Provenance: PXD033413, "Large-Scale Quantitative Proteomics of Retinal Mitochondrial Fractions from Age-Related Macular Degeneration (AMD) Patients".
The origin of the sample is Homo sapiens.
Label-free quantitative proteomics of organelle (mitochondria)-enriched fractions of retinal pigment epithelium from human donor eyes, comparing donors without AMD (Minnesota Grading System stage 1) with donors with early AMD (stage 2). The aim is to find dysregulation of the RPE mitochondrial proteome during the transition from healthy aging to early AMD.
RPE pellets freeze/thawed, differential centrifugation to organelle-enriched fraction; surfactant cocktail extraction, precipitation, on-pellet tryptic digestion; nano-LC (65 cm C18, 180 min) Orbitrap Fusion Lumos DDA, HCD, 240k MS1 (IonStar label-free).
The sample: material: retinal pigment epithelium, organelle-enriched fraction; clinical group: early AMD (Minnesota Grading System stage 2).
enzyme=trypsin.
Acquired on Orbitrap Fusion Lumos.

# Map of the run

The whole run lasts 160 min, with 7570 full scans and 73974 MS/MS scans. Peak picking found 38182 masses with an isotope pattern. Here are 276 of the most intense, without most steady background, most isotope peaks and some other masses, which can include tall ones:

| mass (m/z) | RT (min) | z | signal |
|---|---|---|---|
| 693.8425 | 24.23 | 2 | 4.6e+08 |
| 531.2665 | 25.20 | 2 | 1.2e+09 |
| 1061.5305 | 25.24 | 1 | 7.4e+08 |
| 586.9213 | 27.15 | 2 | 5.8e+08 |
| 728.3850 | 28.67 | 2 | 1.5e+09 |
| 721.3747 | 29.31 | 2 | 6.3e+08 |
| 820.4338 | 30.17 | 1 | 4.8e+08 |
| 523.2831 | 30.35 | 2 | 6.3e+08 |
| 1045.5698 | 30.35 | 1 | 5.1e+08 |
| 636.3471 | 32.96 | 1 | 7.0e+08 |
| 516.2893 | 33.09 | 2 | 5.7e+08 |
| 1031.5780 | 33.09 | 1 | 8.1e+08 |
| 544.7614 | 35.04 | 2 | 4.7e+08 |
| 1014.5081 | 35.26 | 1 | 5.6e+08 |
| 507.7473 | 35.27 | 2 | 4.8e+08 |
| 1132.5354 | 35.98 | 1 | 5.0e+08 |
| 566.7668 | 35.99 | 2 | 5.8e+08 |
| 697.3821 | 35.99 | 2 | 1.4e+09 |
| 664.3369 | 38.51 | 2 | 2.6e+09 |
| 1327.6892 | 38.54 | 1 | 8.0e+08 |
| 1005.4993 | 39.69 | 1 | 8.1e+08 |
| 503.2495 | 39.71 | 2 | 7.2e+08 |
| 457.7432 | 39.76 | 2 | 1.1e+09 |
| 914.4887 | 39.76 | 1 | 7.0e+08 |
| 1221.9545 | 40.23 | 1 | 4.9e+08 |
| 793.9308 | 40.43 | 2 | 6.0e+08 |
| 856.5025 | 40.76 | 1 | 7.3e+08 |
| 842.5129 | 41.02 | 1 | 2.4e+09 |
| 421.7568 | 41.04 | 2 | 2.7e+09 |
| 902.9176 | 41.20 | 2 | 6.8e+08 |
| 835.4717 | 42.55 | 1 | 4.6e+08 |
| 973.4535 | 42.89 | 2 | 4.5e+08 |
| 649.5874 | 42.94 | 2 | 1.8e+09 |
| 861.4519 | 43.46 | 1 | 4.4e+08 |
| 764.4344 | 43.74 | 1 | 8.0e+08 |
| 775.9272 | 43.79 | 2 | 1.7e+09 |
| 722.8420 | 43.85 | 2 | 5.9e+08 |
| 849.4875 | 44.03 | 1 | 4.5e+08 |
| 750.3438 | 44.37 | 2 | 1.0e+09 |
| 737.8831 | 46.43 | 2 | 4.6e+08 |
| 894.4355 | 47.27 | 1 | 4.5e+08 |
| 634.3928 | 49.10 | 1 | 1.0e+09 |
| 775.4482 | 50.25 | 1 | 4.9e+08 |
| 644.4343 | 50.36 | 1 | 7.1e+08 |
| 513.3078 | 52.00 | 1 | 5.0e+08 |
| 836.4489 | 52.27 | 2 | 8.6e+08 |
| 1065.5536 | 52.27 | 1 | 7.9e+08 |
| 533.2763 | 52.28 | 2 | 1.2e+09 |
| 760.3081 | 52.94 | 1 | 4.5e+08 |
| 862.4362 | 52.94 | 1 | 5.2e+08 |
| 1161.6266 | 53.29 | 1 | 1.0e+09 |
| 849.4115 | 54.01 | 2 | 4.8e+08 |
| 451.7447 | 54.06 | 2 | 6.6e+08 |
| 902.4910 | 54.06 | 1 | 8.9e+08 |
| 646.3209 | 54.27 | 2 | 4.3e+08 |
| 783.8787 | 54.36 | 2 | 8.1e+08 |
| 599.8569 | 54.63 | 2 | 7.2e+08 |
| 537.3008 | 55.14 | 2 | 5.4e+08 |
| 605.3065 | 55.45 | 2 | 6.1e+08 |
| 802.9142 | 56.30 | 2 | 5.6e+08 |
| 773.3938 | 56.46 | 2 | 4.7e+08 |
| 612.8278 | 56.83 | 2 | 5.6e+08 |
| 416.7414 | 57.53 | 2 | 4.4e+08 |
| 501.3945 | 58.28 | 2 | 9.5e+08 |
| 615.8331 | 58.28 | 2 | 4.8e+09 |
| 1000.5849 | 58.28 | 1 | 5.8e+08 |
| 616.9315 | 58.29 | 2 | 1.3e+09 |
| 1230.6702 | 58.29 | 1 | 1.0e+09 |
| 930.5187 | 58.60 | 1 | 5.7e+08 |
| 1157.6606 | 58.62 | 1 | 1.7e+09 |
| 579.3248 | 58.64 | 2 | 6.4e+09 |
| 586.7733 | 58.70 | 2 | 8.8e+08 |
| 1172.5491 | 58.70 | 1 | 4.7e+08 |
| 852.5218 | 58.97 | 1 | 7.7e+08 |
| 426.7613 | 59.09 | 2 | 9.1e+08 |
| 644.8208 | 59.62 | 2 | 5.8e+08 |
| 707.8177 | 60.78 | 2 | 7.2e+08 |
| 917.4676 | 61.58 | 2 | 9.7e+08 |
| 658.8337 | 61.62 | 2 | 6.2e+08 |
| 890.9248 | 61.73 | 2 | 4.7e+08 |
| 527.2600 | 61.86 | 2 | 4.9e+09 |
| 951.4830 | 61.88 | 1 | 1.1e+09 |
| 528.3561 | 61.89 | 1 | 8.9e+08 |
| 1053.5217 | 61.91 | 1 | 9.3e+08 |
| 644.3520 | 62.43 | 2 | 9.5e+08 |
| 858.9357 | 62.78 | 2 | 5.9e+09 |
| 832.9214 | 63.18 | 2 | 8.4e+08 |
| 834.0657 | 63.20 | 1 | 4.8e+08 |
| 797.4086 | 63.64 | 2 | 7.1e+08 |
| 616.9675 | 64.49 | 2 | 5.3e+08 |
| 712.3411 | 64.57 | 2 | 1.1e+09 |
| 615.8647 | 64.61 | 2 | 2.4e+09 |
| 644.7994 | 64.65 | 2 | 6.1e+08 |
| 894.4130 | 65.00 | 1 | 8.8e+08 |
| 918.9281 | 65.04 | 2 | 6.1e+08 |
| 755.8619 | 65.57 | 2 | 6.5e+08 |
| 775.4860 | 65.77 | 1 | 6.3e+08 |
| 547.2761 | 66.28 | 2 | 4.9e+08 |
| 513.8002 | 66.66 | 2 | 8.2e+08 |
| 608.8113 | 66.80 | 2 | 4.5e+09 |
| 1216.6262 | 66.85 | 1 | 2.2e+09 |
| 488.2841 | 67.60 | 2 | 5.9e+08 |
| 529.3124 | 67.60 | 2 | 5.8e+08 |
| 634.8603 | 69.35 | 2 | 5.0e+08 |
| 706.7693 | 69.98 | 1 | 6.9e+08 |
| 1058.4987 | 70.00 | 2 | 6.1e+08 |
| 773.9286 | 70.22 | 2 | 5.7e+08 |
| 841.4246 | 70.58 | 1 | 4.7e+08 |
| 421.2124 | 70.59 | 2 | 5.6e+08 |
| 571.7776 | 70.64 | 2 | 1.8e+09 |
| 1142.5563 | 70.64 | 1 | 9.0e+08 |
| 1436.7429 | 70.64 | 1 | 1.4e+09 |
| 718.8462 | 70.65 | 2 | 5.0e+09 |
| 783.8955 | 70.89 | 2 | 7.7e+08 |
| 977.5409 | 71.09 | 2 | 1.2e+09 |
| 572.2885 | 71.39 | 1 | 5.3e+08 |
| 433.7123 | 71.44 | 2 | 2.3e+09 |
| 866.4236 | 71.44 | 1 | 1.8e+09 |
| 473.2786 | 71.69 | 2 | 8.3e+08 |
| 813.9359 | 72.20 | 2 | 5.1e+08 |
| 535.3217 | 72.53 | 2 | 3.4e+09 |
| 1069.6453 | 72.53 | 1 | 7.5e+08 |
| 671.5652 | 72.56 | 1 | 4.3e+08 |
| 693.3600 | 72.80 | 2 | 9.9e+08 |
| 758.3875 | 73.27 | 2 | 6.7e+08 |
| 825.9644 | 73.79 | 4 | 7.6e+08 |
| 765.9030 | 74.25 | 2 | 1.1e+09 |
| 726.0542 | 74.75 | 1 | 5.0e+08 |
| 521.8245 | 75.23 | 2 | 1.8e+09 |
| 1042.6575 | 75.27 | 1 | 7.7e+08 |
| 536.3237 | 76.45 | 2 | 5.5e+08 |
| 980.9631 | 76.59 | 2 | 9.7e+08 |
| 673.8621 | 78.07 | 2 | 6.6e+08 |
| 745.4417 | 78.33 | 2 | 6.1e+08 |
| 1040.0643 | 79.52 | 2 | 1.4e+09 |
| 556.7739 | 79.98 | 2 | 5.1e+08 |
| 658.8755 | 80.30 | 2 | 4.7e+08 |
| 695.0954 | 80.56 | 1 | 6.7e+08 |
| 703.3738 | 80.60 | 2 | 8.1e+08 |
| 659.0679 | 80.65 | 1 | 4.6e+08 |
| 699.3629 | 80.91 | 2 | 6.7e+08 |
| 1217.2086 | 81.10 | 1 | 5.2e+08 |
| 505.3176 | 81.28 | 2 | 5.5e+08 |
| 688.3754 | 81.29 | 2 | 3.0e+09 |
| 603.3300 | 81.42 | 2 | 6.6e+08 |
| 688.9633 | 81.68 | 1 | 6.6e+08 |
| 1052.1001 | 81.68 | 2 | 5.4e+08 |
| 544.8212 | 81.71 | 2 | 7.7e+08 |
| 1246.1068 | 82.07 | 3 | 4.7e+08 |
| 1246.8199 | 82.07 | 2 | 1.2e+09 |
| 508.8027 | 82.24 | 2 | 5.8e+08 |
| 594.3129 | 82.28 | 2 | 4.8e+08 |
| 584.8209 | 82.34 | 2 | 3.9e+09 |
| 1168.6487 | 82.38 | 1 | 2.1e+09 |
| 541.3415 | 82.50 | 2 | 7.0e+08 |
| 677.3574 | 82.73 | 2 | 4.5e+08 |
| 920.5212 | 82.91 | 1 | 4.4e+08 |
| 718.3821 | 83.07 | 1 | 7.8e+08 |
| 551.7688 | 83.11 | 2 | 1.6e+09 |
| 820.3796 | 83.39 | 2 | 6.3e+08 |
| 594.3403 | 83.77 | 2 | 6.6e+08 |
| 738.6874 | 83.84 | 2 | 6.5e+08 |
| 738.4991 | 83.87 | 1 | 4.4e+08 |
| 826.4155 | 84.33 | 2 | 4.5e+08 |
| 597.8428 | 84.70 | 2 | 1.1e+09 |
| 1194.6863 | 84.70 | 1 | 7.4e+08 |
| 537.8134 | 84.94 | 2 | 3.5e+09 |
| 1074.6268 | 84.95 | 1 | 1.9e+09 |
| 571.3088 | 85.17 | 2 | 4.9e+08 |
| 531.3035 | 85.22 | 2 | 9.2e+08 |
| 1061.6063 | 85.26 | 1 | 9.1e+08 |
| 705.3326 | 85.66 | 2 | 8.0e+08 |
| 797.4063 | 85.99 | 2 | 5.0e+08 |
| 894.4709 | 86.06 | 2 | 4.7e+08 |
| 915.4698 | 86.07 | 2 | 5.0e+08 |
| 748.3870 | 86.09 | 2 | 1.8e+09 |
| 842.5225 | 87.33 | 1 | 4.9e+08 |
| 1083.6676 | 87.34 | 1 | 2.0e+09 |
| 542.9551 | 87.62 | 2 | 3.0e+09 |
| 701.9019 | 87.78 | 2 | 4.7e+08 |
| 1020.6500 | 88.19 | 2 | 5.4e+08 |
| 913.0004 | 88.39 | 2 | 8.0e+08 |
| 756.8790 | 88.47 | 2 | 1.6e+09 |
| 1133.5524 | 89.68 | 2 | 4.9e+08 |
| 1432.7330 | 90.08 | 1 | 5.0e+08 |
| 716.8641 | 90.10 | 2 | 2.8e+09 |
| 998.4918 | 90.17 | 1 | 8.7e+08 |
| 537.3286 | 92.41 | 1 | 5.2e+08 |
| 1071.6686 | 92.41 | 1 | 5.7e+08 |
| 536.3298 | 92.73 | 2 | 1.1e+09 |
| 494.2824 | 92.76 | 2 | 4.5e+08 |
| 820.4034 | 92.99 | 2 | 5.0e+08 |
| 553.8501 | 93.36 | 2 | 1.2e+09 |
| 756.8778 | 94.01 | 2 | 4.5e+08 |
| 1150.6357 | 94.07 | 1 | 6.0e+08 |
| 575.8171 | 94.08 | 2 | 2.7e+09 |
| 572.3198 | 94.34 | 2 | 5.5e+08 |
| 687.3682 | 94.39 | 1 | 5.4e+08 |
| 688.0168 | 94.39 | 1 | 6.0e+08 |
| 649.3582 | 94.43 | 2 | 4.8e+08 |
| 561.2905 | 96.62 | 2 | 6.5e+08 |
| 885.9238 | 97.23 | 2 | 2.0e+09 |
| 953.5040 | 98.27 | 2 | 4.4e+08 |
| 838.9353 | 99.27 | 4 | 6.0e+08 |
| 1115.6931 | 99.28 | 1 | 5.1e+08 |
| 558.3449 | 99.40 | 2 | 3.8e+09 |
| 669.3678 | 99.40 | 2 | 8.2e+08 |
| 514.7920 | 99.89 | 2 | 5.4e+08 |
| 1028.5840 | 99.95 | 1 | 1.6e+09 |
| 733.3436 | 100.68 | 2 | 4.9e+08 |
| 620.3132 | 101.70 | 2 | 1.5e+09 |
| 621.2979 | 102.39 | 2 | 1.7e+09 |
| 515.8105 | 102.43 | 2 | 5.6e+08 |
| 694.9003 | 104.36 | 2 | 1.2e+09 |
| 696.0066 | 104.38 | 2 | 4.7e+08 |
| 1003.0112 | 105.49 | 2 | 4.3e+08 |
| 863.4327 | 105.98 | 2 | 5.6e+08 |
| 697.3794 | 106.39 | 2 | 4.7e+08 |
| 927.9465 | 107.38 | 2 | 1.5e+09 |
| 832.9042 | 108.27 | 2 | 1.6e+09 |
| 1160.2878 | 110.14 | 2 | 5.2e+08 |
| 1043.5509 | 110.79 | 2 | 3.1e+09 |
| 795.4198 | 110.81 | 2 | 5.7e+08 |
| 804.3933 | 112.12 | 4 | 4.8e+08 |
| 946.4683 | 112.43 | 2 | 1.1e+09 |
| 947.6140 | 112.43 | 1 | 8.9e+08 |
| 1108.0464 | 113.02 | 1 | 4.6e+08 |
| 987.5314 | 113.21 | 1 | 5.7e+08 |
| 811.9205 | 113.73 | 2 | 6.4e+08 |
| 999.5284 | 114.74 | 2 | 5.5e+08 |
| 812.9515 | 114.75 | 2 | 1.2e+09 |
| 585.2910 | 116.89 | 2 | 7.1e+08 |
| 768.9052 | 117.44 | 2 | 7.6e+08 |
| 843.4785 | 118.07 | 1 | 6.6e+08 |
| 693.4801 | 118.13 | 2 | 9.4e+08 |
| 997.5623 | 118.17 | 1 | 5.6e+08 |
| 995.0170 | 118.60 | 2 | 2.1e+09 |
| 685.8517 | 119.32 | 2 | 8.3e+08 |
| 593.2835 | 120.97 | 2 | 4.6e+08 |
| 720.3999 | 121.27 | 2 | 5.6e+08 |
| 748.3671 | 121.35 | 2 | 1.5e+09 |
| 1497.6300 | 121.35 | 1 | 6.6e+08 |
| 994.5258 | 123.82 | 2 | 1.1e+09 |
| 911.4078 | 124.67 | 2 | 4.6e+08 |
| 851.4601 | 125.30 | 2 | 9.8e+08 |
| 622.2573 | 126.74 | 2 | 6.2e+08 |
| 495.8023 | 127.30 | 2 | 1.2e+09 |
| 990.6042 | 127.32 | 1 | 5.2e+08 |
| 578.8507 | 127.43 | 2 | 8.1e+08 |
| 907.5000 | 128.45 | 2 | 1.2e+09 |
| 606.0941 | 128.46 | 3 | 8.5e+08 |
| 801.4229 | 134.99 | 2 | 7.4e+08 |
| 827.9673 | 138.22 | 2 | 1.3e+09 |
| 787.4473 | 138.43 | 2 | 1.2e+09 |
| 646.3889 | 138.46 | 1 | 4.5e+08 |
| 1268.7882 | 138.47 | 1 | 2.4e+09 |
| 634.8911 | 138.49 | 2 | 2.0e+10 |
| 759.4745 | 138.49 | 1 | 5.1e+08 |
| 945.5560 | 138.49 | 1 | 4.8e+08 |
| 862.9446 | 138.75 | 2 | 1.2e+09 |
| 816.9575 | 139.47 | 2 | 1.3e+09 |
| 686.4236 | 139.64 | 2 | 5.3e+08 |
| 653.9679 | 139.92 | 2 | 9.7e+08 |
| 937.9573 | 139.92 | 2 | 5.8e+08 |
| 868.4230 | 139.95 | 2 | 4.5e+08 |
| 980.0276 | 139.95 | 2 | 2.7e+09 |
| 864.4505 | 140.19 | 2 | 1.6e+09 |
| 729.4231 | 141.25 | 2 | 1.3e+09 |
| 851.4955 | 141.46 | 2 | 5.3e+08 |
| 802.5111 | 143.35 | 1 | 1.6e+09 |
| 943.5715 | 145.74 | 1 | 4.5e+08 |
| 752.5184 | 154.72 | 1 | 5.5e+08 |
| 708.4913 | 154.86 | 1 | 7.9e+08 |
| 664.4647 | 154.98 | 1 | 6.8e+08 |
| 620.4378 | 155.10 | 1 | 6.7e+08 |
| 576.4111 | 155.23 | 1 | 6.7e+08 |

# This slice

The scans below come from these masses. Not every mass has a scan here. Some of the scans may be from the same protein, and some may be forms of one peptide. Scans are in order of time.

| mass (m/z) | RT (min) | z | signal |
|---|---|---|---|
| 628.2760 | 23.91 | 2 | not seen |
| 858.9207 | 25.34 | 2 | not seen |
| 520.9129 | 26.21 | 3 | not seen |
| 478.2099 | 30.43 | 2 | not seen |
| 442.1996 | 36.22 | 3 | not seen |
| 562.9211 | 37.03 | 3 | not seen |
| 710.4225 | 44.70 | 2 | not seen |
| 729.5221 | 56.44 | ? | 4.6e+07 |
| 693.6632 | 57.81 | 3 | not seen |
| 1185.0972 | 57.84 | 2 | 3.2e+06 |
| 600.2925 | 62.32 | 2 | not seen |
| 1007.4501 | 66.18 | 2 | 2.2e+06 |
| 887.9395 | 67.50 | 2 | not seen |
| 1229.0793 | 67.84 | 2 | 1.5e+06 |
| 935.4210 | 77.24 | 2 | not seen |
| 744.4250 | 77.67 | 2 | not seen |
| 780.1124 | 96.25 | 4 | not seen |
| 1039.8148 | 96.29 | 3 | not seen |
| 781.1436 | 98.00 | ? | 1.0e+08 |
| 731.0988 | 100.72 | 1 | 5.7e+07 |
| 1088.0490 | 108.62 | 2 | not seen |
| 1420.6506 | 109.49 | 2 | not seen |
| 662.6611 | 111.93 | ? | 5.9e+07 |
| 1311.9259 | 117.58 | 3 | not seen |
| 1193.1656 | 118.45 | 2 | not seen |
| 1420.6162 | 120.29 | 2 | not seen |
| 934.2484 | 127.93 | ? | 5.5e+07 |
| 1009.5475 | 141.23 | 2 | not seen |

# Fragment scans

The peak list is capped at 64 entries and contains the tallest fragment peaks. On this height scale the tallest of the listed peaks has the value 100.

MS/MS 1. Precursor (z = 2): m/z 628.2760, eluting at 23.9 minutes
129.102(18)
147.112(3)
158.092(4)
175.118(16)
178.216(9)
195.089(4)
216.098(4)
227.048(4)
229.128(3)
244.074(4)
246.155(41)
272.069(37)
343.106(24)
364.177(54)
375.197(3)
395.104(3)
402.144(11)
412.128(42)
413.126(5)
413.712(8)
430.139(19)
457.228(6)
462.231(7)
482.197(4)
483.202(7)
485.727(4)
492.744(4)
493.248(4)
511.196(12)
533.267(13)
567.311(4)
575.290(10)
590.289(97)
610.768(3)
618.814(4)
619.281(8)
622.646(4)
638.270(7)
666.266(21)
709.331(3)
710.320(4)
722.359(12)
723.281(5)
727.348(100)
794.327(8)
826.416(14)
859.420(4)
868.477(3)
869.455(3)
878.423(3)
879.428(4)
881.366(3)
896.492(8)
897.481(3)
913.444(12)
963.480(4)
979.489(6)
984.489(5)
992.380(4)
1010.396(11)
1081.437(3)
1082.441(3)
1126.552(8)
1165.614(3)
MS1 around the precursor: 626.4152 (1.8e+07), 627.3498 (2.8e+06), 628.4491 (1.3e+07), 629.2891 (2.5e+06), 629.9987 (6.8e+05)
Putative peptide: C[+57.0215]Q[-17.0265]ASVHGASEAR
Estimated probability: 0.90
From: Protein O-linked-mannose beta-1,4-N-acetylglucosaminyltransferase 2 (POMGNT2, Q8NAT1)
Marked peaks: 175.118 (y1); 246.155 (y2); 375.197 (y3); 462.231 (y4); 533.267 (y5); 590.289 (y6); 727.348 (y7); 364.177 (y7^2); 826.416 (y8); 413.712 (y8^2); 913.444 (y9); 457.228 (y9^2); 984.489 (y10); 492.744 (y10^2); 272.069 (b2); 343.106 (b3); 430.139 (b4); 666.266 (b6); 723.281 (b7); 794.327 (b8); 881.366 (b9); 1010.396 (b10); 1081.437 (b11); 158.092 (y1-NH3); 229.128 (y2-NH3); 709.331 (y7-H2O); 710.320 (y7-NH3); 412.128 (b4-H2O); 511.196 (b5-H2O); 992.380 (b10-H2O); 244.074 (a2); 402.144 (a4); 638.270 (a6); 195.089 (int(HG)); 216.098 (int(GAS)); 493.248 (y10^2 M+1); 1082.441 (b11 M+1)

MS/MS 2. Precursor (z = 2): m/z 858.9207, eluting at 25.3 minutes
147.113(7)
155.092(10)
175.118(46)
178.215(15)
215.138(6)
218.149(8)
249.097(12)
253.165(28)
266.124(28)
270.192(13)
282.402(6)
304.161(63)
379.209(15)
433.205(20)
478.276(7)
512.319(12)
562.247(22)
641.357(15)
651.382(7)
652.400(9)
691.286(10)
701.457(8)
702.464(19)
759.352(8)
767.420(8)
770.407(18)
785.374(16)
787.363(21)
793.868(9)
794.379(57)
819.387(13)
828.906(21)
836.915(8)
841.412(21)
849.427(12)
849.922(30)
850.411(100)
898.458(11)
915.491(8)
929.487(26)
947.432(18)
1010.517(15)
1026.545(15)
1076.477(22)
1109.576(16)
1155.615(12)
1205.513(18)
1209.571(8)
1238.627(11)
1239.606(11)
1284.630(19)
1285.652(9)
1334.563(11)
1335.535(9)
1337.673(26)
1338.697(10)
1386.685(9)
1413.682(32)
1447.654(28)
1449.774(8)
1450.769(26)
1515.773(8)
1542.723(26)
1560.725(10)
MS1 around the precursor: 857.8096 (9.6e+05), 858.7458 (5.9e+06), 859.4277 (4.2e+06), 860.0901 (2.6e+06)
Putative peptide: LRLEEEQKEEEER
Estimated probability: 0.99
From: DDRGK domain-containing protein 1 (DDRGK1, Q96HY6)
Marked peaks: 175.118 (y1); 304.161 (y2); 433.205 (y3); 562.247 (y4); 691.286 (y5); 819.387 (y6); 947.432 (y7); 1076.477 (y8); 1205.513 (y9); 1334.563 (y10); 1447.654 (y11); 270.192 (b2); 512.319 (b4); 641.357 (b5); 770.407 (b6); 898.458 (b7); 1026.545 (b8); 1155.615 (b9); 1284.630 (b10); 1413.682 (b11); 1542.723 (b12); 793.868 (y12-NH3^2); 253.165 (b2-NH3); 849.922 (parent-H2O^2); 850.411 (parent-NH3^2)

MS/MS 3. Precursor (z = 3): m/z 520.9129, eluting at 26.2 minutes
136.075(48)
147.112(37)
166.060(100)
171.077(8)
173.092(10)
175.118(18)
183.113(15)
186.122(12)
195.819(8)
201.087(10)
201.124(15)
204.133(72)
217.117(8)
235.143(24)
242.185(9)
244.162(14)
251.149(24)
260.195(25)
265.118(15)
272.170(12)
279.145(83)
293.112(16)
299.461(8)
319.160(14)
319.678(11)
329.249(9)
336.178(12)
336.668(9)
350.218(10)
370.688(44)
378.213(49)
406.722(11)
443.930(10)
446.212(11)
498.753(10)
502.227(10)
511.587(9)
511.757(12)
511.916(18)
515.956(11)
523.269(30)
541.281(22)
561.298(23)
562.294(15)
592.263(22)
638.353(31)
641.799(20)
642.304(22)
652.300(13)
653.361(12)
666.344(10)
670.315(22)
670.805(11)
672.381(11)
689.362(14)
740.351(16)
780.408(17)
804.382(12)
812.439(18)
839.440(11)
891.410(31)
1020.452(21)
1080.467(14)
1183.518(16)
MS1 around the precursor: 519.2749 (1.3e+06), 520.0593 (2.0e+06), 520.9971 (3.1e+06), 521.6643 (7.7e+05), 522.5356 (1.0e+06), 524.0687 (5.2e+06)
Putative peptide: [+27.9949]-HLVYESDQNKDGK
Estimated probability: 0.90
From: Calumenin (CALU, O43852)
Marked peaks: 147.112 (y1); 204.133 (y2); 319.160 (y3); 561.298 (y5); 689.362 (y6); 804.382 (y7); 891.410 (y8); 446.212 (y8^2); 1020.452 (y9); 1183.518 (y10); 592.263 (y10^2); 641.799 (y11^2); 166.060 (b1); 279.145 (b2); 378.213 (b3); 670.315 (b5); 186.122 (y2-H2O); 336.178 (y6-H2O^2); 336.668 (y6-NH3^2); 523.269 (b4-H2O); 652.300 (b5-H2O); 251.149 (a2); 350.218 (a3); 265.118 (int(YE-CO)); 293.112 (int(YE)); 136.075 (imm. Y); 642.304 (y11^2 M+1)

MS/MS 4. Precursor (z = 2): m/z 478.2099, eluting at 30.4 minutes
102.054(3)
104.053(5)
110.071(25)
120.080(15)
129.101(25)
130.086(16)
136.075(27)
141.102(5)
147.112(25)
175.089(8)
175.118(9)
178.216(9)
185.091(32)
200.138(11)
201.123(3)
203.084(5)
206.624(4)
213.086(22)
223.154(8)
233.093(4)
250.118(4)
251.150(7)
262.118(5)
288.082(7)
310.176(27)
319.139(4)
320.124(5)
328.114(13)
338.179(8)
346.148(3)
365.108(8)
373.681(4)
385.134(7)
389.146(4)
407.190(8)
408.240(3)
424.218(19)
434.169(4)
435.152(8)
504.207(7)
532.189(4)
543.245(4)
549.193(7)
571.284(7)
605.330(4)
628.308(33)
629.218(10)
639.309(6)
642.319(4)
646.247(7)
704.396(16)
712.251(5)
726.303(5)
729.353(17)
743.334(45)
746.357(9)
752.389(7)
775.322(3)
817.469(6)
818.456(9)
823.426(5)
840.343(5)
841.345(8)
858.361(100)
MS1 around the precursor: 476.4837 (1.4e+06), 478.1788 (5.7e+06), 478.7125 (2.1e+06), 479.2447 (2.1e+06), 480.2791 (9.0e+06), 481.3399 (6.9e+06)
Putative peptide: PDDGFNYK
Estimated probability: 0.99
From: Calumenin (CALU, O43852)
Marked peaks: 147.112 (y1); 310.176 (y2); 424.218 (y3); 571.284 (y4); 628.308 (y5); 743.334 (y6); 858.361 (y7); 213.086 (b2); 328.114 (b3); 385.134 (b4); 646.247 (b6); 129.101 (y1-H2O); 130.086 (y1-NH3); 407.190 (y3-NH3); 726.303 (y6-NH3); 840.343 (y7-H2O); 629.218 (b6-NH3); 185.091 (a2); 262.118 (int(FN)); 288.082 (int(DDG)); 319.139 (int(GFN)); 320.124 (int(DGF)); 434.169 (int(DGFN)); 435.152 (int(DDGF)); 120.080 (imm. F); 136.075 (imm. Y)

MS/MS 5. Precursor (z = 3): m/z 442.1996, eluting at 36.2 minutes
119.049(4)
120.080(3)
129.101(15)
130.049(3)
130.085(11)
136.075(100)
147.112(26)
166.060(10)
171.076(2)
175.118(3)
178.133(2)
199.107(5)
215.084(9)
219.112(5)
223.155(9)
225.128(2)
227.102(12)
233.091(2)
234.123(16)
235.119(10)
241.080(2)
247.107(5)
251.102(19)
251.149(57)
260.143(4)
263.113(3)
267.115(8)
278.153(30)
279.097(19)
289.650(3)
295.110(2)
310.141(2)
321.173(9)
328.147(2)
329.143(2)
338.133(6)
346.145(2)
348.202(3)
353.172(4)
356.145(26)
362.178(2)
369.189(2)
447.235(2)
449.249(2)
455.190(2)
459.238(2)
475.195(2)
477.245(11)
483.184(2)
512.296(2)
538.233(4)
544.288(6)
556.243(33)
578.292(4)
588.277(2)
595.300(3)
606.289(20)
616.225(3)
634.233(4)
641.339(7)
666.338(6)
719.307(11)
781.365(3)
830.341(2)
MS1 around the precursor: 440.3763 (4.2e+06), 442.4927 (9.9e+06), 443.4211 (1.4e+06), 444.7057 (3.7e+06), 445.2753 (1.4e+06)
Putative peptide: LHPEEYDYMK
Estimated probability: 0.99
From: Calumenin (CALU, O43852)
Marked peaks: 147.112 (y1); 278.153 (y2); 556.243 (y4); 719.307 (y5); 251.149 (b2); 348.202 (b3); 477.245 (b4); 606.289 (b5); 129.101 (y1-H2O); 130.085 (y1-NH3); 260.143 (y2-H2O); 538.233 (y4-H2O); 830.341 (y6-H2O); 459.238 (b4-H2O); 588.277 (b5-H2O); 223.155 (a2); 449.249 (a4); 578.292 (a5); 199.107 (int(PE-CO)); 227.102 (int(PE)); 235.119 (int(HP)); 251.102 (int(YD-CO)); 267.115 (int(YM-CO)); 279.097 (int(YD)); 295.110 (int(YM)); 338.133 (int(PEE-H2O)); 356.145 (int(PEE)); 634.233 (int(PEEYD)); 136.075 (imm. Y)

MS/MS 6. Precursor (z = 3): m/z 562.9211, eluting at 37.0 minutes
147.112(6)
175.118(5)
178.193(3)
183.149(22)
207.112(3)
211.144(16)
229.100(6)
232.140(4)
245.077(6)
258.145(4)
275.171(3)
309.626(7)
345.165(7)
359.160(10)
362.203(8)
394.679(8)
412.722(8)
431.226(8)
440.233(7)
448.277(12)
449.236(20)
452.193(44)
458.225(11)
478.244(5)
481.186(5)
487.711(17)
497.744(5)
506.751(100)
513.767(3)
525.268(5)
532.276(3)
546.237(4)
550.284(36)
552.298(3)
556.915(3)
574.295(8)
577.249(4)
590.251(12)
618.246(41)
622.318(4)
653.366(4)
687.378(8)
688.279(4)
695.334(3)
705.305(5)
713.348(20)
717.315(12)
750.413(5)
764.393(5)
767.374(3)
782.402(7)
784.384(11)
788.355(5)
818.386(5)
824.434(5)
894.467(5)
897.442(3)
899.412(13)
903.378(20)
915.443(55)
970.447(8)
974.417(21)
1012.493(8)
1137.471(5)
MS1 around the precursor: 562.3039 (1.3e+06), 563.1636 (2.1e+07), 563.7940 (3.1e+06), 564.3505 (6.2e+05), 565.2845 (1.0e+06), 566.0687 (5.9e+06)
Putative peptide: C[+39.9949]LSHHVADAYTSSQK
Estimated probability: 0.70
From: Torsin-1A-interacting protein 2 (TOR1AIP2, Q8NFQ8), if the peptide is right
Marked peaks: 147.112 (y1); 275.171 (y2); 362.203 (y3); 449.236 (y4); 550.284 (y5); 713.348 (y6); 784.384 (y7); 899.412 (y8); 970.447 (y9); 481.186 (b4); 618.246 (b5); 309.626 (b5^2); 717.315 (b6); 359.160 (b6^2); 788.355 (b7); 394.679 (b7^2); 903.378 (b8); 452.193 (b8^2); 974.417 (b9); 487.711 (b9^2); 1137.471 (b10); 258.145 (y2-NH3); 431.226 (y4-H2O); 532.276 (y5-H2O); 695.334 (y6-H2O); 229.100 (a2); 590.251 (a5); 556.915 (parent-H2O^3)

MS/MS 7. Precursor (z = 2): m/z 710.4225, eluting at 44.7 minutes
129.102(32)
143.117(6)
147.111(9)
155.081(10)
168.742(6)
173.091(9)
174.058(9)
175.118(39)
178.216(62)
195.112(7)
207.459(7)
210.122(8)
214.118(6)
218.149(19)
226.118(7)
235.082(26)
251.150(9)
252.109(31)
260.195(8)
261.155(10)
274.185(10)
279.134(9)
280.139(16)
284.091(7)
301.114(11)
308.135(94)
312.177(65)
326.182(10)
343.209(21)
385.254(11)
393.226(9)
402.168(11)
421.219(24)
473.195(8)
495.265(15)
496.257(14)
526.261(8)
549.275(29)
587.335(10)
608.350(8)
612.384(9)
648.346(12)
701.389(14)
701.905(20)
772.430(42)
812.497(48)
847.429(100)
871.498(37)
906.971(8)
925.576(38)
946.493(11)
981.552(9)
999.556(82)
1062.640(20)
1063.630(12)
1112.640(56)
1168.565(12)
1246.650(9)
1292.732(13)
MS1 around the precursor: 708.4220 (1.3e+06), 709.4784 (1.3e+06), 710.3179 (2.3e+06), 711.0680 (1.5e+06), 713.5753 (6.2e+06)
Putative peptide: KTQHLSLQVPLR
Estimated probability: 0.99
From: Bridge-like lipid transfer protein family member 1 (BLTP1, Q2LD37)
Marked peaks: 175.118 (y1); 385.254 (y3); 612.384 (y5); 812.497 (y7); 925.576 (y8); 1062.640 (y9); 495.265 (b4); 608.350 (b5); 587.335 (y10-NH3^2); 701.905 (parent-NH3^2)

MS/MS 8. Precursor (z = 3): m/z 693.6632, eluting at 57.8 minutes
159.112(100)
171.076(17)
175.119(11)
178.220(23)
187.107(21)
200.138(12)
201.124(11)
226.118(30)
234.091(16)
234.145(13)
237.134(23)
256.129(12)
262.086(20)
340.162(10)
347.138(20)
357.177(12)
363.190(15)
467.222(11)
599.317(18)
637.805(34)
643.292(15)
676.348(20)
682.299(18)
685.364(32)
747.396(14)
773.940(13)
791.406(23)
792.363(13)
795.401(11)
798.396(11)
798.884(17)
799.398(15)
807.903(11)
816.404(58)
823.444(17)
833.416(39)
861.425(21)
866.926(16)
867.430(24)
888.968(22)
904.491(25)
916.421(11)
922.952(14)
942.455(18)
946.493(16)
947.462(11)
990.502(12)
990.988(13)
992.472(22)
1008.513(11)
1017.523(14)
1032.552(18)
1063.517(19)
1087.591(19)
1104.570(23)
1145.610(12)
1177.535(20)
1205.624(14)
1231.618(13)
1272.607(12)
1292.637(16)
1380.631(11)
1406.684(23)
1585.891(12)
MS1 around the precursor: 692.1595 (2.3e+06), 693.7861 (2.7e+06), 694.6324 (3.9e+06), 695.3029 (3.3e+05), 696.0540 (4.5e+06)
Putative peptide: SVC[+57.0215]TPQNSTSALSFHDLSK
Estimated probability: 0.99
From: Bridge-like lipid transfer protein family member 1 (BLTP1, Q2LD37)
Marked peaks: 234.145 (y2); 599.317 (y5); 833.416 (y7); 946.493 (y8); 1017.523 (y9); 1104.570 (y10); 1205.624 (y11); 1292.637 (y12); 1406.684 (y13); 816.404 (y15^2); 866.926 (y16^2); 187.107 (b2); 347.138 (b3); 807.903 (y15-NH3^2); 159.112 (a2); 340.162 (int(PQN)); 867.430 (y16^2 M+1)

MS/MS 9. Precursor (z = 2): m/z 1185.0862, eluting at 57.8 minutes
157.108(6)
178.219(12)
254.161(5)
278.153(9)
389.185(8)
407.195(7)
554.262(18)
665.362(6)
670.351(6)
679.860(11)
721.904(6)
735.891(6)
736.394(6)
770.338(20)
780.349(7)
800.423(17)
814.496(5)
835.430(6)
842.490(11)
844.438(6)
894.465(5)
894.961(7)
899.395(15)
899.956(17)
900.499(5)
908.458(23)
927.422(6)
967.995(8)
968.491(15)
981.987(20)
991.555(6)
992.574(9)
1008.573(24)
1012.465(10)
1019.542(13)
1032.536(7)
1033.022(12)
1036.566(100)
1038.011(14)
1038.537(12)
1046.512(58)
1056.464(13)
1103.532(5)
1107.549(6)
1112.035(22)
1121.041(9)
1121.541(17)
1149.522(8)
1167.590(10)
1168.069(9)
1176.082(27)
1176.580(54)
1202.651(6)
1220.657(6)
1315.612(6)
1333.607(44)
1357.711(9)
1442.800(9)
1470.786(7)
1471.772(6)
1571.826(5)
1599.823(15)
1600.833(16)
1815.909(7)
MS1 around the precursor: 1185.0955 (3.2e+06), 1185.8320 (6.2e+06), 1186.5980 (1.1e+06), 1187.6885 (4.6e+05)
Putative peptide: RPVGIGVYGHPSHLESEFEMK
Estimated probability: 0.99
From: UPF0669 protein C6orf120 (C6orf120, Q7Z4R8)
Marked peaks: 278.153 (y2); 407.195 (y3); 554.262 (y4); 770.338 (y6); 1012.465 (y8); 1149.522 (y9); 1333.607 (y11); 254.161 (b2); 842.490 (b8); 1036.566 (b10); 1220.657 (b12); 1357.711 (b13); 1470.786 (b14); 1599.823 (b15); 800.423 (b15^2); 1815.909 (b17); 908.458 (b17^2); 981.987 (b18^2); 1046.512 (b19^2); 1112.035 (b20^2); 389.185 (y3-H2O); 1019.542 (b10-NH3); 1202.651 (b12-H2O); 670.351 (b13-H2O^2); 835.430 (b16-NH3^2); 899.956 (b17-NH3^2); 1038.011 (b19-NH3^2); 1103.532 (b20-NH3^2); 814.496 (a8); 1008.573 (a10); 1442.800 (a14); 1176.082 (parent-H2O^2); 1176.580 (parent-NH3^2); 1600.833 (b15 M+1)

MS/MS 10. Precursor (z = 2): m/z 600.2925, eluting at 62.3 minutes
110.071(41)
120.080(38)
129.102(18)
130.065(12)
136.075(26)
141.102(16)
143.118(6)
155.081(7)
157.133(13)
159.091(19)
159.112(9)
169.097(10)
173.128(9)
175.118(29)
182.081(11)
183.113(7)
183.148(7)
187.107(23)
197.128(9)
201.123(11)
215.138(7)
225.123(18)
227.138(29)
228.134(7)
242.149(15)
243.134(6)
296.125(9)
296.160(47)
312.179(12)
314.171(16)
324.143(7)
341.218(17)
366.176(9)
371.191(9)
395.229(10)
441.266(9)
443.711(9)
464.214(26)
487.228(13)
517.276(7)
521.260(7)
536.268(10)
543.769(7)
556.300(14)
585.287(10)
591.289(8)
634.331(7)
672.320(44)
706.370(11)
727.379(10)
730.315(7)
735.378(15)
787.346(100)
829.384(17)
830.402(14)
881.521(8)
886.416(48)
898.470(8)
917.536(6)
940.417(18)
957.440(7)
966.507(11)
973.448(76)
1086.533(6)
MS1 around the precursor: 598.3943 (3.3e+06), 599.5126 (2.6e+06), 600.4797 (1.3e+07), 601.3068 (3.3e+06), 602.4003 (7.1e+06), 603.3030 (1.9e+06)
Putative peptide: [+42.0106]-ALSVDSSWHR
Estimated probability: 0.99
From: Phospholipid-transporting ATPase VB (ATP10B, O94823)
Marked peaks: 175.118 (y1); 312.179 (y2); 585.287 (y4); 672.320 (y5); 787.346 (y6); 886.416 (y7); 443.711 (y7^2); 973.448 (y8); 487.228 (y8^2); 1086.533 (y9); 543.769 (y9^2); 227.138 (b2); 314.171 (b3); 296.160 (b3-H2O); 395.229 (b4-H2O); 591.289 (parent-H2O^2); 159.112 (int(SV-CO)); 169.097 (int(SV-H2O)); 173.128 (int(LS-CO)); 183.113 (int(LS-H2O)); 187.107 (int(SV)); 201.123 (int(LS)); 324.143 (int(WH)); 110.071 (imm. H); 159.091 (imm. W)

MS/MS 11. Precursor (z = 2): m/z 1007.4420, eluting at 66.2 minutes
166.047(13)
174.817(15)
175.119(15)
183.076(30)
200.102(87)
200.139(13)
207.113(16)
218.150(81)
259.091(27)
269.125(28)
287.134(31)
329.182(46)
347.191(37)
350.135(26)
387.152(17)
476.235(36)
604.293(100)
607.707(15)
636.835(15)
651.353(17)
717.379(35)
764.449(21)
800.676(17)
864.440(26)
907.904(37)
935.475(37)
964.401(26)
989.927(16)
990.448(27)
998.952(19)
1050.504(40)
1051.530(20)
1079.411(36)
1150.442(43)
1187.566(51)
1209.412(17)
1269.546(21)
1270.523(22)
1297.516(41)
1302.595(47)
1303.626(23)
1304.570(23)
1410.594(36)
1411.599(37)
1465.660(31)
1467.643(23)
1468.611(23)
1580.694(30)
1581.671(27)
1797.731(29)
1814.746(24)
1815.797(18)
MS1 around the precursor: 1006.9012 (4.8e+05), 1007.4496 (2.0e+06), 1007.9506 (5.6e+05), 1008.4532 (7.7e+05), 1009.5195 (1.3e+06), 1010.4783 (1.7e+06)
Putative peptide: AQSFDYDHDAFLGAEEAK
Estimated probability: 0.99
From: Calumenin (CALU, O43852)
Marked peaks: 218.150 (y2); 347.191 (y3); 476.235 (y4); 604.293 (y6); 717.379 (y7); 864.440 (y8); 935.475 (y9); 1050.504 (y10); 1187.566 (y11); 1302.595 (y12); 1465.660 (y13); 1580.694 (y14); 907.904 (y16^2); 200.102 (b2); 287.134 (b3); 1079.411 (b9); 1150.442 (b10); 1297.516 (b11); 1410.594 (b12); 200.139 (y2-H2O); 329.182 (y3-H2O); 1797.731 (y16-NH3); 183.076 (b2-NH3); 269.125 (b3-H2O); 259.091 (int(EE)); 350.135 (int(SFD)); 387.152 (int(GAEE)); 1411.599 (b12 M+1)

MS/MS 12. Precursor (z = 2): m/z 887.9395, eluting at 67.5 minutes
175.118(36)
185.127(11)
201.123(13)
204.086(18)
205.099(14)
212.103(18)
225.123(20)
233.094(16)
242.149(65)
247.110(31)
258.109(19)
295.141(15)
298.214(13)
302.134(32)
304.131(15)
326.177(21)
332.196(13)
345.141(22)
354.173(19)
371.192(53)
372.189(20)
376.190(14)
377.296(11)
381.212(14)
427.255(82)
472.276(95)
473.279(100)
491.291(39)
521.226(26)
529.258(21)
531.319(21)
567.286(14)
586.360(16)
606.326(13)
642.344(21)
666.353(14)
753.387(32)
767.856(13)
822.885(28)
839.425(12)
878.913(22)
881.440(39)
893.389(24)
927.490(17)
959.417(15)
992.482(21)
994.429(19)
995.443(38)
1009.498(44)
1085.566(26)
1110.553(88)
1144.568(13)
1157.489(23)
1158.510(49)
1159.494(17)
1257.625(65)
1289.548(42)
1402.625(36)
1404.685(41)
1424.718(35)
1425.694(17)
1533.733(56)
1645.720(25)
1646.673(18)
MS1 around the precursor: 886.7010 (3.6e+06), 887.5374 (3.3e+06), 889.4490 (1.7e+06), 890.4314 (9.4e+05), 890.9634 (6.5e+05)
Putative peptide: LQEFFTQQFDTSKR
Estimated probability: 0.99
From: Bridge-like lipid transfer protein family member 1 (BLTP1, Q2LD37)
Marked peaks: 175.118 (y1); 491.291 (y4); 606.326 (y5); 753.387 (y6); 881.440 (y7); 1009.498 (y8); 1110.553 (y9); 1257.625 (y10); 1404.685 (y11); 1533.733 (y12); 242.149 (b2); 371.192 (b3); 473.279 (y4-H2O); 992.482 (y8-NH3); 822.885 (y13-NH3^2); 225.123 (b2-NH3); 258.109 (int(QE)); 295.141 (int(FF))

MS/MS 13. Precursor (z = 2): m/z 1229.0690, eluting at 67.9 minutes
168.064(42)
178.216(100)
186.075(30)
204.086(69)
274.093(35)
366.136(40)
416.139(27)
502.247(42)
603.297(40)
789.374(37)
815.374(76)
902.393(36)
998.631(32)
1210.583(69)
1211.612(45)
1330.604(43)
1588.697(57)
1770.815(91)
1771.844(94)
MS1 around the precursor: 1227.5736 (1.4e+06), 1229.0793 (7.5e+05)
Putative peptide: DDGQASIPTEISGNSPVSPNTQDK
Estimated probability: 0.60
From: Bridge-like lipid transfer protein family member 1 (BLTP1, Q2LD37), if the peptide is right
Marked peaks: 789.374 (y7); 1330.604 (y13); 416.139 (b4)

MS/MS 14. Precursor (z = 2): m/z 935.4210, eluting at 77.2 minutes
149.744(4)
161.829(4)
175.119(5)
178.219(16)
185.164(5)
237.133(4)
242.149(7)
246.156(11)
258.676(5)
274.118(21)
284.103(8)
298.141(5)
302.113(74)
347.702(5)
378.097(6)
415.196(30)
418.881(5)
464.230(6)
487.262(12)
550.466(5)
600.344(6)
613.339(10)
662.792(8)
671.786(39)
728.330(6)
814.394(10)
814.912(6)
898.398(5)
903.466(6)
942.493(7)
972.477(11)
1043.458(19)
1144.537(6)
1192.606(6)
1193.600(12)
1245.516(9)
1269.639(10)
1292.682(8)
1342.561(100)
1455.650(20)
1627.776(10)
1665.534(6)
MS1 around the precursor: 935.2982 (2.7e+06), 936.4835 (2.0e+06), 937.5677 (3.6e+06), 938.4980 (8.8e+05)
Putative peptide: not identified

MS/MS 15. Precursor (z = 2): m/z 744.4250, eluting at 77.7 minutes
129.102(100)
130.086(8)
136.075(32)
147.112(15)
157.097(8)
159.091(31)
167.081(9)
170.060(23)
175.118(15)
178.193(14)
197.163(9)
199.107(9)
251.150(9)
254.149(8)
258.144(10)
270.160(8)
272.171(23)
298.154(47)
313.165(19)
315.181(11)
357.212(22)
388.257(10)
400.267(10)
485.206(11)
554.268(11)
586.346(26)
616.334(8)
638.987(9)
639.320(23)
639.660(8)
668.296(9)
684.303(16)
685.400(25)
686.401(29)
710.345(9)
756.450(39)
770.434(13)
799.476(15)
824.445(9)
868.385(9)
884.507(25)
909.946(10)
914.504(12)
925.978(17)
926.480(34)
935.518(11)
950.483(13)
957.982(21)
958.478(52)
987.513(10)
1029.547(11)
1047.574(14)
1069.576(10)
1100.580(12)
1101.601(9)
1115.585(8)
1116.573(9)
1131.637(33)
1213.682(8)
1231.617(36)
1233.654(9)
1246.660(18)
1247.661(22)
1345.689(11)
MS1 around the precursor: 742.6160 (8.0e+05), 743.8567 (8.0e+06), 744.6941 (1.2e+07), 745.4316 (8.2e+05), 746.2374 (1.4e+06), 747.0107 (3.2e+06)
Putative peptide: KIDPVGVDYILQK
Estimated probability: 0.99
From: Bridge-like lipid transfer protein family member 1 (BLTP1, Q2LD37)
Marked peaks: 147.112 (y1); 388.257 (y3); 935.518 (y8); 1131.637 (y10); 1246.660 (y11); 357.212 (b3); 824.445 (b8); 987.513 (b9); 1213.682 (b11); 129.102 (y1-H2O); 130.086 (y1-NH3); 258.144 (y2-NH3); 136.075 (imm. Y); 1247.661 (y11 M+1)

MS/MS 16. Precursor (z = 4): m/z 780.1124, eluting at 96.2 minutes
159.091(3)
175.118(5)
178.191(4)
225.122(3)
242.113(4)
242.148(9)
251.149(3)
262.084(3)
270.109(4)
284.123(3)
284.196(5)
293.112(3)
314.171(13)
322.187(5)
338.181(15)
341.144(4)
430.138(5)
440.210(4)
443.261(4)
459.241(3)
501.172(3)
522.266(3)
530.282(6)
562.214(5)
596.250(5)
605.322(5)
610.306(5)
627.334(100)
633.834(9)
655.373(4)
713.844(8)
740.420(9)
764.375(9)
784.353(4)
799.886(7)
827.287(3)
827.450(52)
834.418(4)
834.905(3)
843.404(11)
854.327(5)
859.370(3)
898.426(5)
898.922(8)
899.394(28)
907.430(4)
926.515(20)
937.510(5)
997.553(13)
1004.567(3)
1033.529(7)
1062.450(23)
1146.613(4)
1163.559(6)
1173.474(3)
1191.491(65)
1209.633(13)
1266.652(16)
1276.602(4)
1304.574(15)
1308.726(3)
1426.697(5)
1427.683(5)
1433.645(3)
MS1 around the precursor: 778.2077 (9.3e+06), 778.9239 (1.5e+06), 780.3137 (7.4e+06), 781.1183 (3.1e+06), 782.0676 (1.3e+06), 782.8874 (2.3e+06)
Putative peptide: SLHPSFDDYELQSATC[+57.0215]GPDAVSIPAHFR
Estimated probability: 0.99
From: UPF0669 protein C6orf120 (C6orf120, Q7Z4R8)
Marked peaks: 175.118 (y1); 322.187 (y2); 459.241 (y3); 530.282 (y4); 627.334 (y5); 314.171 (y5^2); 740.420 (y6); 827.450 (y7); 926.515 (y8); 997.553 (y9); 1209.633 (y11); 605.322 (y11^2); 1266.652 (y12); 633.834 (y12^2); 1426.697 (y13); 713.844 (y13^2); 764.375 (y14^2); 799.886 (y15^2); 843.404 (y16^2); 907.430 (y17^2); 338.181 (b3); 522.266 (b5); 784.353 (b7); 899.394 (b8); 1062.450 (b9); 1191.491 (b10); 596.250 (b10^2); 1304.574 (b11); 610.306 (y5-NH3); 898.426 (y17-H2O^2); 898.922 (y17-NH3^2); 1173.474 (b10-H2O); 242.148 (int(LQ)); 251.149 (int(LH)); 262.084 (int(TC[+57.0215])); 270.109 (int(GPD)); 284.123 (int(PDA)); 293.112 (int(YE)); 341.144 (int(GPDA)); 430.138 (int(C[+57.0215]GPD)); 562.214 (int(PSFDD))

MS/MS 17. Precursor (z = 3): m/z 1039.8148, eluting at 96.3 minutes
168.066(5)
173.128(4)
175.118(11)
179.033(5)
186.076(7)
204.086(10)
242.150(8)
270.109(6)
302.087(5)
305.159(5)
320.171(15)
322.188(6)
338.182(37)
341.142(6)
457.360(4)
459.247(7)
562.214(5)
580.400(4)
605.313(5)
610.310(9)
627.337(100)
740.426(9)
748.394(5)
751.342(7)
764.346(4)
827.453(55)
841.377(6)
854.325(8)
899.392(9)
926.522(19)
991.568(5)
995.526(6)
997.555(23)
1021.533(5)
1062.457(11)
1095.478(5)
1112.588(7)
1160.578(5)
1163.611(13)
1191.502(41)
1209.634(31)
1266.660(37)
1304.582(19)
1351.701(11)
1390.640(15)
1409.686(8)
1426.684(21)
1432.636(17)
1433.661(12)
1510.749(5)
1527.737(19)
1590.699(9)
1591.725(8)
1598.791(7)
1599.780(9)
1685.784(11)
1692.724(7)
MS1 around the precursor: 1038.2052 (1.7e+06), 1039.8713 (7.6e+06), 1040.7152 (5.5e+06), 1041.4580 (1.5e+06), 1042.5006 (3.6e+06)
The same neutral mass as scan 16, at another charge and at about the same time. Recurring here: scan 16's y6, y7, y8, y9, y11, y11^2, y12 and y13.
Putative peptide: SLHPSFDDYELQSATC[+57.0215]GPDAVSIPAHFR
Estimated probability: 0.99
From: UPF0669 protein C6orf120 (C6orf120, Q7Z4R8)
Marked peaks: 175.118 (y1); 322.188 (y2); 459.247 (y3); 627.337 (y5); 740.426 (y6); 827.453 (y7); 926.522 (y8); 997.555 (y9); 1112.588 (y10); 1209.634 (y11); 605.313 (y11^2); 1266.660 (y12); 1426.684 (y13); 1527.737 (y14); 1598.791 (y15); 1685.784 (y16); 1390.640 (y25^2); 338.182 (b3); 899.392 (b8); 1062.457 (b9); 1191.502 (b10); 1304.582 (b11); 1432.636 (b12); 1590.699 (b14); 305.159 (y2-NH3); 610.310 (y5-NH3); 1409.686 (y13-NH3); 320.171 (b3-H2O); 751.342 (b13-H2O^2); 173.128 (a2); 242.150 (int(LQ)); 270.109 (int(GPD)); 562.214 (int(PSFDD))

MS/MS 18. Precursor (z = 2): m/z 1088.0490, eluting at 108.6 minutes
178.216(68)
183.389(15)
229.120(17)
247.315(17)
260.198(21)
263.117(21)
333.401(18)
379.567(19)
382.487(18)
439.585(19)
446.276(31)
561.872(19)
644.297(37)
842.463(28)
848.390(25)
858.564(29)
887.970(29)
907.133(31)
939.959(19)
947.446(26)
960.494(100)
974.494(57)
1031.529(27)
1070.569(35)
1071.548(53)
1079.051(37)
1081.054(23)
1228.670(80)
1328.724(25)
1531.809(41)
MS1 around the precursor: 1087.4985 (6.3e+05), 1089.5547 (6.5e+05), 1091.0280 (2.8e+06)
Putative peptide: IDGDKDGFVTVDELKD[-18.0106]WIK
Estimated probability: 0.15
Lower-ranked matches: IDGDKDGFVTVD[-18.0106]ELKDWIK (confidence 0.15); IDGDKDGFVT[-18.0106]VDELKDWIK (confidence 0.05)
From: Calumenin (CALU, O43852), if the peptide is right
Marked peaks for the first candidate: 260.198 (y2); 446.276 (y3); 1228.670 (y10); 1531.809 (y13); 887.970 (y15^2); 1031.529 (y18^2); 229.120 (b2); 644.297 (b6); 848.390 (b8); 947.446 (b9); 1079.051 (parent-H2O^2)

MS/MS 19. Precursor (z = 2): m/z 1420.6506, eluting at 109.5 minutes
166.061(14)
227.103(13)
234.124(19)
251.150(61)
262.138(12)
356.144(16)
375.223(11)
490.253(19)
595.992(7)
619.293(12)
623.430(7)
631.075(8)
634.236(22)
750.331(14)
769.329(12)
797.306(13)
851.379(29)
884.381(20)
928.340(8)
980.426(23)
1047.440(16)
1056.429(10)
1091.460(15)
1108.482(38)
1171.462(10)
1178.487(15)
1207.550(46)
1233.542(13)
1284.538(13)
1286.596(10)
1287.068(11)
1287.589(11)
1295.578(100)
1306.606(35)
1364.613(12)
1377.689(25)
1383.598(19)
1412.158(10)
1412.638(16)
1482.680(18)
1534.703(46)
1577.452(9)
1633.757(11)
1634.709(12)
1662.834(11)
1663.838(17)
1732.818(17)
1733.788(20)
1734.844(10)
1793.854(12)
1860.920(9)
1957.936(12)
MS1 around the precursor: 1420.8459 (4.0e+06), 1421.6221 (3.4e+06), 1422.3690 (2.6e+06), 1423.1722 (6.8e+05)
Relative to scan 5, the neutral mass is about 1515.71 Da heavier. Recurring here: that scan's b2. Moved by the same mass: scan 5's y1 to 1662.834 (y14 here), y2 to 1793.854 (y15 here).
Putative peptide: LHPEEYDYMKDIVVQETMEDIDK
Estimated probability: 0.99
From: Calumenin (CALU, O43852)
Marked peaks: 262.138 (y2); 375.223 (y3); 490.253 (y4); 619.293 (y5); 750.331 (y6); 851.379 (y7); 980.426 (y8); 1108.482 (y9); 1207.550 (y10); 1306.606 (y11); 1662.834 (y14); 1793.854 (y15); 1295.578 (y21^2); 251.150 (b2); 884.381 (b7); 1047.440 (b8); 1178.487 (b9); 1534.703 (b12); 1633.757 (b13); 1732.818 (b14); 1233.542 (b20^2); 1091.460 (y9-NH3); 1287.068 (y21-NH3^2); 1412.158 (parent-NH3^2); 227.103 (int(PE)); 356.144 (int(PEE)); 634.236 (int(PEEYD)); 1663.838 (y14 M+1)

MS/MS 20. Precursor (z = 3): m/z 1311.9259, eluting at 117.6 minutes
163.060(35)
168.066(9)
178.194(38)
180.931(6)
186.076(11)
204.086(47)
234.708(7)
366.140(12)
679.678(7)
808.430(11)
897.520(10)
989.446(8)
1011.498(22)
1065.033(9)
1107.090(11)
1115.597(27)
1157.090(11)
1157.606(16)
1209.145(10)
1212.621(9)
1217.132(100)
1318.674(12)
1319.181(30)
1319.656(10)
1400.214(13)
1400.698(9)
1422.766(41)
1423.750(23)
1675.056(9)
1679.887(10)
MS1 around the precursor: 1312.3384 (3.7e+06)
Putative peptide: LN[+1702.5813]VSHTGVPLGEEYILVFSR with an M+1 precursor
Estimated probability: 0.90
From: Protein O-linked-mannose beta-1,4-N-acetylglucosaminyltransferase 2 (POMGNT2, Q8NAT1)
Marked peaks: 897.520 (y7); 1212.621 (y10); 1422.766 (y12); 1679.887 (y15); 808.430 (b8); 168.066 (ox HexNAc-2H2O); 186.076 (ox HexNAc-H2O); 204.086 (ox HexNAc); 366.140 (ox HexHexNAc); 1115.597 (Y0^2); 1217.132 (Y1^2); 1318.674 (Y2^2); 1319.181 (Y2^2 M+1)

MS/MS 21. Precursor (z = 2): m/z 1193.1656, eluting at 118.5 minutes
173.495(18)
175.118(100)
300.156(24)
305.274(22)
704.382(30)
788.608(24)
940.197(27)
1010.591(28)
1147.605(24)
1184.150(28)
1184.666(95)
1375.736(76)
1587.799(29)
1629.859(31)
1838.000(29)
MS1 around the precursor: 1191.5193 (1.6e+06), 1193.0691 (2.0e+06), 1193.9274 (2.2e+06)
Putative peptide: EAVLITLNRPIVYAQPVAFDR
Estimated probability: 0.60
From: Bridge-like lipid transfer protein family member 1 (BLTP1, Q2LD37), if the peptide is right
Marked peaks: 175.118 (y1); 704.382 (y6); 1375.736 (y12); 300.156 (b3); 1010.591 (b9); 1147.605 (y10-H2O); 1184.150 (parent-H2O^2); 1184.666 (parent-NH3^2)

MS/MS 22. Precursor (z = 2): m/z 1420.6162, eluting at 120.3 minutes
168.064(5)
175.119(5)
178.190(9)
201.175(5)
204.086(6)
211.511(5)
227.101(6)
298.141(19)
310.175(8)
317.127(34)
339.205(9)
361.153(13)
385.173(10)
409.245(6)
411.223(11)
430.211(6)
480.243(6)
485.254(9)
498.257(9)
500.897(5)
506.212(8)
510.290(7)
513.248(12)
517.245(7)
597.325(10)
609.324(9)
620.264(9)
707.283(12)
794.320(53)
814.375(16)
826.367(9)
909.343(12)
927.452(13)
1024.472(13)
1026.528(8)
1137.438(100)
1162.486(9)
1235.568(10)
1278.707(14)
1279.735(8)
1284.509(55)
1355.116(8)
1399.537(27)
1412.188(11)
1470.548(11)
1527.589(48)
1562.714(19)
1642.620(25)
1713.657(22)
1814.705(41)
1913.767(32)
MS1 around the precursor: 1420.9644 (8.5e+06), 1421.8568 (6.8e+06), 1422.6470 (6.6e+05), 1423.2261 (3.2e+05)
Putative peptide: GVC[+57.0215]ISPEAIVTADGADFPMDSSNGNC[+57.0215]R
Estimated probability: 0.99
From: Secreted frizzled-related protein 3 (FRZB, Q92765)
Marked peaks: 175.119 (y1); 506.212 (y4); 620.264 (y5); 707.283 (y6); 794.320 (y7); 909.343 (y8); 1137.438 (y10); 1284.509 (y11); 1399.537 (y12); 1527.589 (y14); 1642.620 (y15); 1713.657 (y16); 1814.705 (y17); 1913.767 (y18); 1162.486 (y22^2); 317.127 (b3); 430.211 (b4); 517.245 (b5); 814.375 (b8); 927.452 (b9); 1026.528 (b10); 227.101 (int(PE)); 298.141 (int(PEA)); 361.153 (int(C[+57.0215]IS)); 385.173 (int(SPEA)); 411.223 (int(PEAI)); 510.290 (int(PEAIV))

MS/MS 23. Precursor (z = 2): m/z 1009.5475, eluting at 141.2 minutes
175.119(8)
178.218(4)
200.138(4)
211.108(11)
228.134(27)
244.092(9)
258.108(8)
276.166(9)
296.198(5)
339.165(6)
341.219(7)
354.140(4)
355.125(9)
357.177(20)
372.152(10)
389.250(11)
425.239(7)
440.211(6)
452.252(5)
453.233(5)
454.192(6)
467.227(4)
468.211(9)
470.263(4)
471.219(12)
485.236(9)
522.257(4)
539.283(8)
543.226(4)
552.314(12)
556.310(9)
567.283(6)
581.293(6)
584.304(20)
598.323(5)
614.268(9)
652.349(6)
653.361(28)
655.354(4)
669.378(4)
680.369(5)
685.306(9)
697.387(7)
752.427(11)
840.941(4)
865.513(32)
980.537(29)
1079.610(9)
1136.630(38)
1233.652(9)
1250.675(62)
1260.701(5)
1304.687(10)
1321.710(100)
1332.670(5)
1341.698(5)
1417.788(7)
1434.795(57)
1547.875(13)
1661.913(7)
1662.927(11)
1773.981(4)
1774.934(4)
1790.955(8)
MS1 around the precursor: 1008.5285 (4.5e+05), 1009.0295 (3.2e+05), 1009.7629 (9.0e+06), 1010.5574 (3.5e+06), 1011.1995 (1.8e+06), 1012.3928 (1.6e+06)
Putative peptide: VQENLLANGVDLVTYITR
Estimated probability: 0.99
From: V-type proton ATPase subunit C 1 (ATP6V1C1, P21283)
Marked peaks: 175.119 (y1); 276.166 (y2); 389.250 (y3); 552.314 (y4); 653.361 (y5); 752.427 (y6); 865.513 (y7); 980.537 (y8); 1079.610 (y9); 1136.630 (y10); 1250.675 (y11); 1321.710 (y12); 1434.795 (y13); 1547.875 (y14); 1661.913 (y15); 1790.955 (y16); 228.134 (b2); 357.177 (b3); 471.219 (b4); 584.304 (b5); 697.387 (b6); 1233.652 (y11-NH3); 1304.687 (y12-NH3); 652.349 (y12-H2O^2); 211.108 (b2-NH3); 339.165 (b3-H2O); 454.192 (b4-NH3); 567.283 (b5-NH3); 200.138 (a2); 556.310 (a5); 244.092 (int(EN)); 258.108 (int(QE)); 341.219 (int(NLL)); 354.140 (int(QEN-H2O)); 372.152 (int(QEN)); 470.263 (int(ENLL)); 485.236 (int(QENL)); 1662.927 (y15 M+1)

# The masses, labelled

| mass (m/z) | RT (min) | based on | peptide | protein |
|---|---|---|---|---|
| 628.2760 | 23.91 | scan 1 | C[+57.0215]Q[-17.0265]ASVHGASEAR | POMGNT2 |
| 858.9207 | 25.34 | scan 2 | LRLEEEQKEEEER | DDRGK1 |
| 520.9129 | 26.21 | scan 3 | [+27.9949]-HLVYESDQNKDGK | CALU |
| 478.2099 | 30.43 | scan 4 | PDDGFNYK | CALU |
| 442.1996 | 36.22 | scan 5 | LHPEEYDYMK | CALU |
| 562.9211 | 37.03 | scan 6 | C[+39.9949]LSHHVADAYTSSQK (uncertain) | TOR1AIP2, if the peptide is right |
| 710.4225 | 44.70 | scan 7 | KTQHLSLQVPLR | BLTP1 |
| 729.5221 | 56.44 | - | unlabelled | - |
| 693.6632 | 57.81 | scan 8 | SVC[+57.0215]TPQNSTSALSFHDLSK | BLTP1 |
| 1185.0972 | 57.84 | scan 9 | RPVGIGVYGHPSHLESEFEMK | C6orf120 |
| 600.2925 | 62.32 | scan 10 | [+42.0106]-ALSVDSSWHR | ATP10B |
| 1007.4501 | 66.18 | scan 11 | AQSFDYDHDAFLGAEEAK | CALU |
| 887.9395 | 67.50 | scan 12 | LQEFFTQQFDTSKR | BLTP1 |
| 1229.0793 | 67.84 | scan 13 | DDGQASIPTEISGNSPVSPNTQDK (uncertain) | BLTP1, if the peptide is right |
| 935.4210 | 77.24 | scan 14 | unlabelled | - |
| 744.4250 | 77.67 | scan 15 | KIDPVGVDYILQK | BLTP1 |
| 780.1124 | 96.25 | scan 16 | SLHPSFDDYELQSATC[+57.0215]GPDAVSIPAHFR | C6orf120 |
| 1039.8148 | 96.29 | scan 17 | SLHPSFDDYELQSATC[+57.0215]GPDAVSIPAHFR | C6orf120 |
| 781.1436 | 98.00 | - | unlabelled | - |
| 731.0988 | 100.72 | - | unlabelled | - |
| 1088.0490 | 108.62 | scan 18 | IDGDKDGFVTVDELKD[-18.0106]WIK (only a guess) | CALU, if the peptide is right |
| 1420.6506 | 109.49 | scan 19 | LHPEEYDYMKDIVVQETMEDIDK | CALU |
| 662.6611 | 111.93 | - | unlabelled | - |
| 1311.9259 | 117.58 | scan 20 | LN[+1702.5813]VSHTGVPLGEEYILVFSR with an M+1 precursor | POMGNT2 |
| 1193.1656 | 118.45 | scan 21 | EAVLITLNRPIVYAQPVAFDR (uncertain) | BLTP1, if the peptide is right |
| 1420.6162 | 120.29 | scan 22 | GVC[+57.0215]ISPEAIVTADGADFPMDSSNGNC[+57.0215]R | FRZB |
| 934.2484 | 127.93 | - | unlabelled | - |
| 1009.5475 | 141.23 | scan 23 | VQENLLANGVDLVTYITR | ATP6V1C1 |

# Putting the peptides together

- Scans 1 and 20: 2 peptides of Protein O-linked-mannose beta-1,4-N-acetylglucosaminyltransferase 2 (POMGNT2, Q8NAT1). These scans cover residues 275-294 and 490-501 of its 580 residues.
- Scans 3, 4, 5, 11 and 19: 5 peptides of Calumenin (CALU, O43852). These scans cover residues 42-59, 143-150, 180-202 and 272-284 of its 315 residues. Scan 18 may belong here too.
- Scans 7, 8, 12 and 15: 4 peptides of Bridge-like lipid transfer protein family member 1 (BLTP1, Q2LD37). These scans cover residues 1214-1225, 2528-2546, 4576-4589 and 4942-4954 of its 5005 residues. Scans 13 and 21 may belong here too.
- Scans 9, 16 and 17: 2 peptides of UPF0669 protein C6orf120 (C6orf120, Q7Z4R8). These scans cover residues 84-132 of its 191 residues.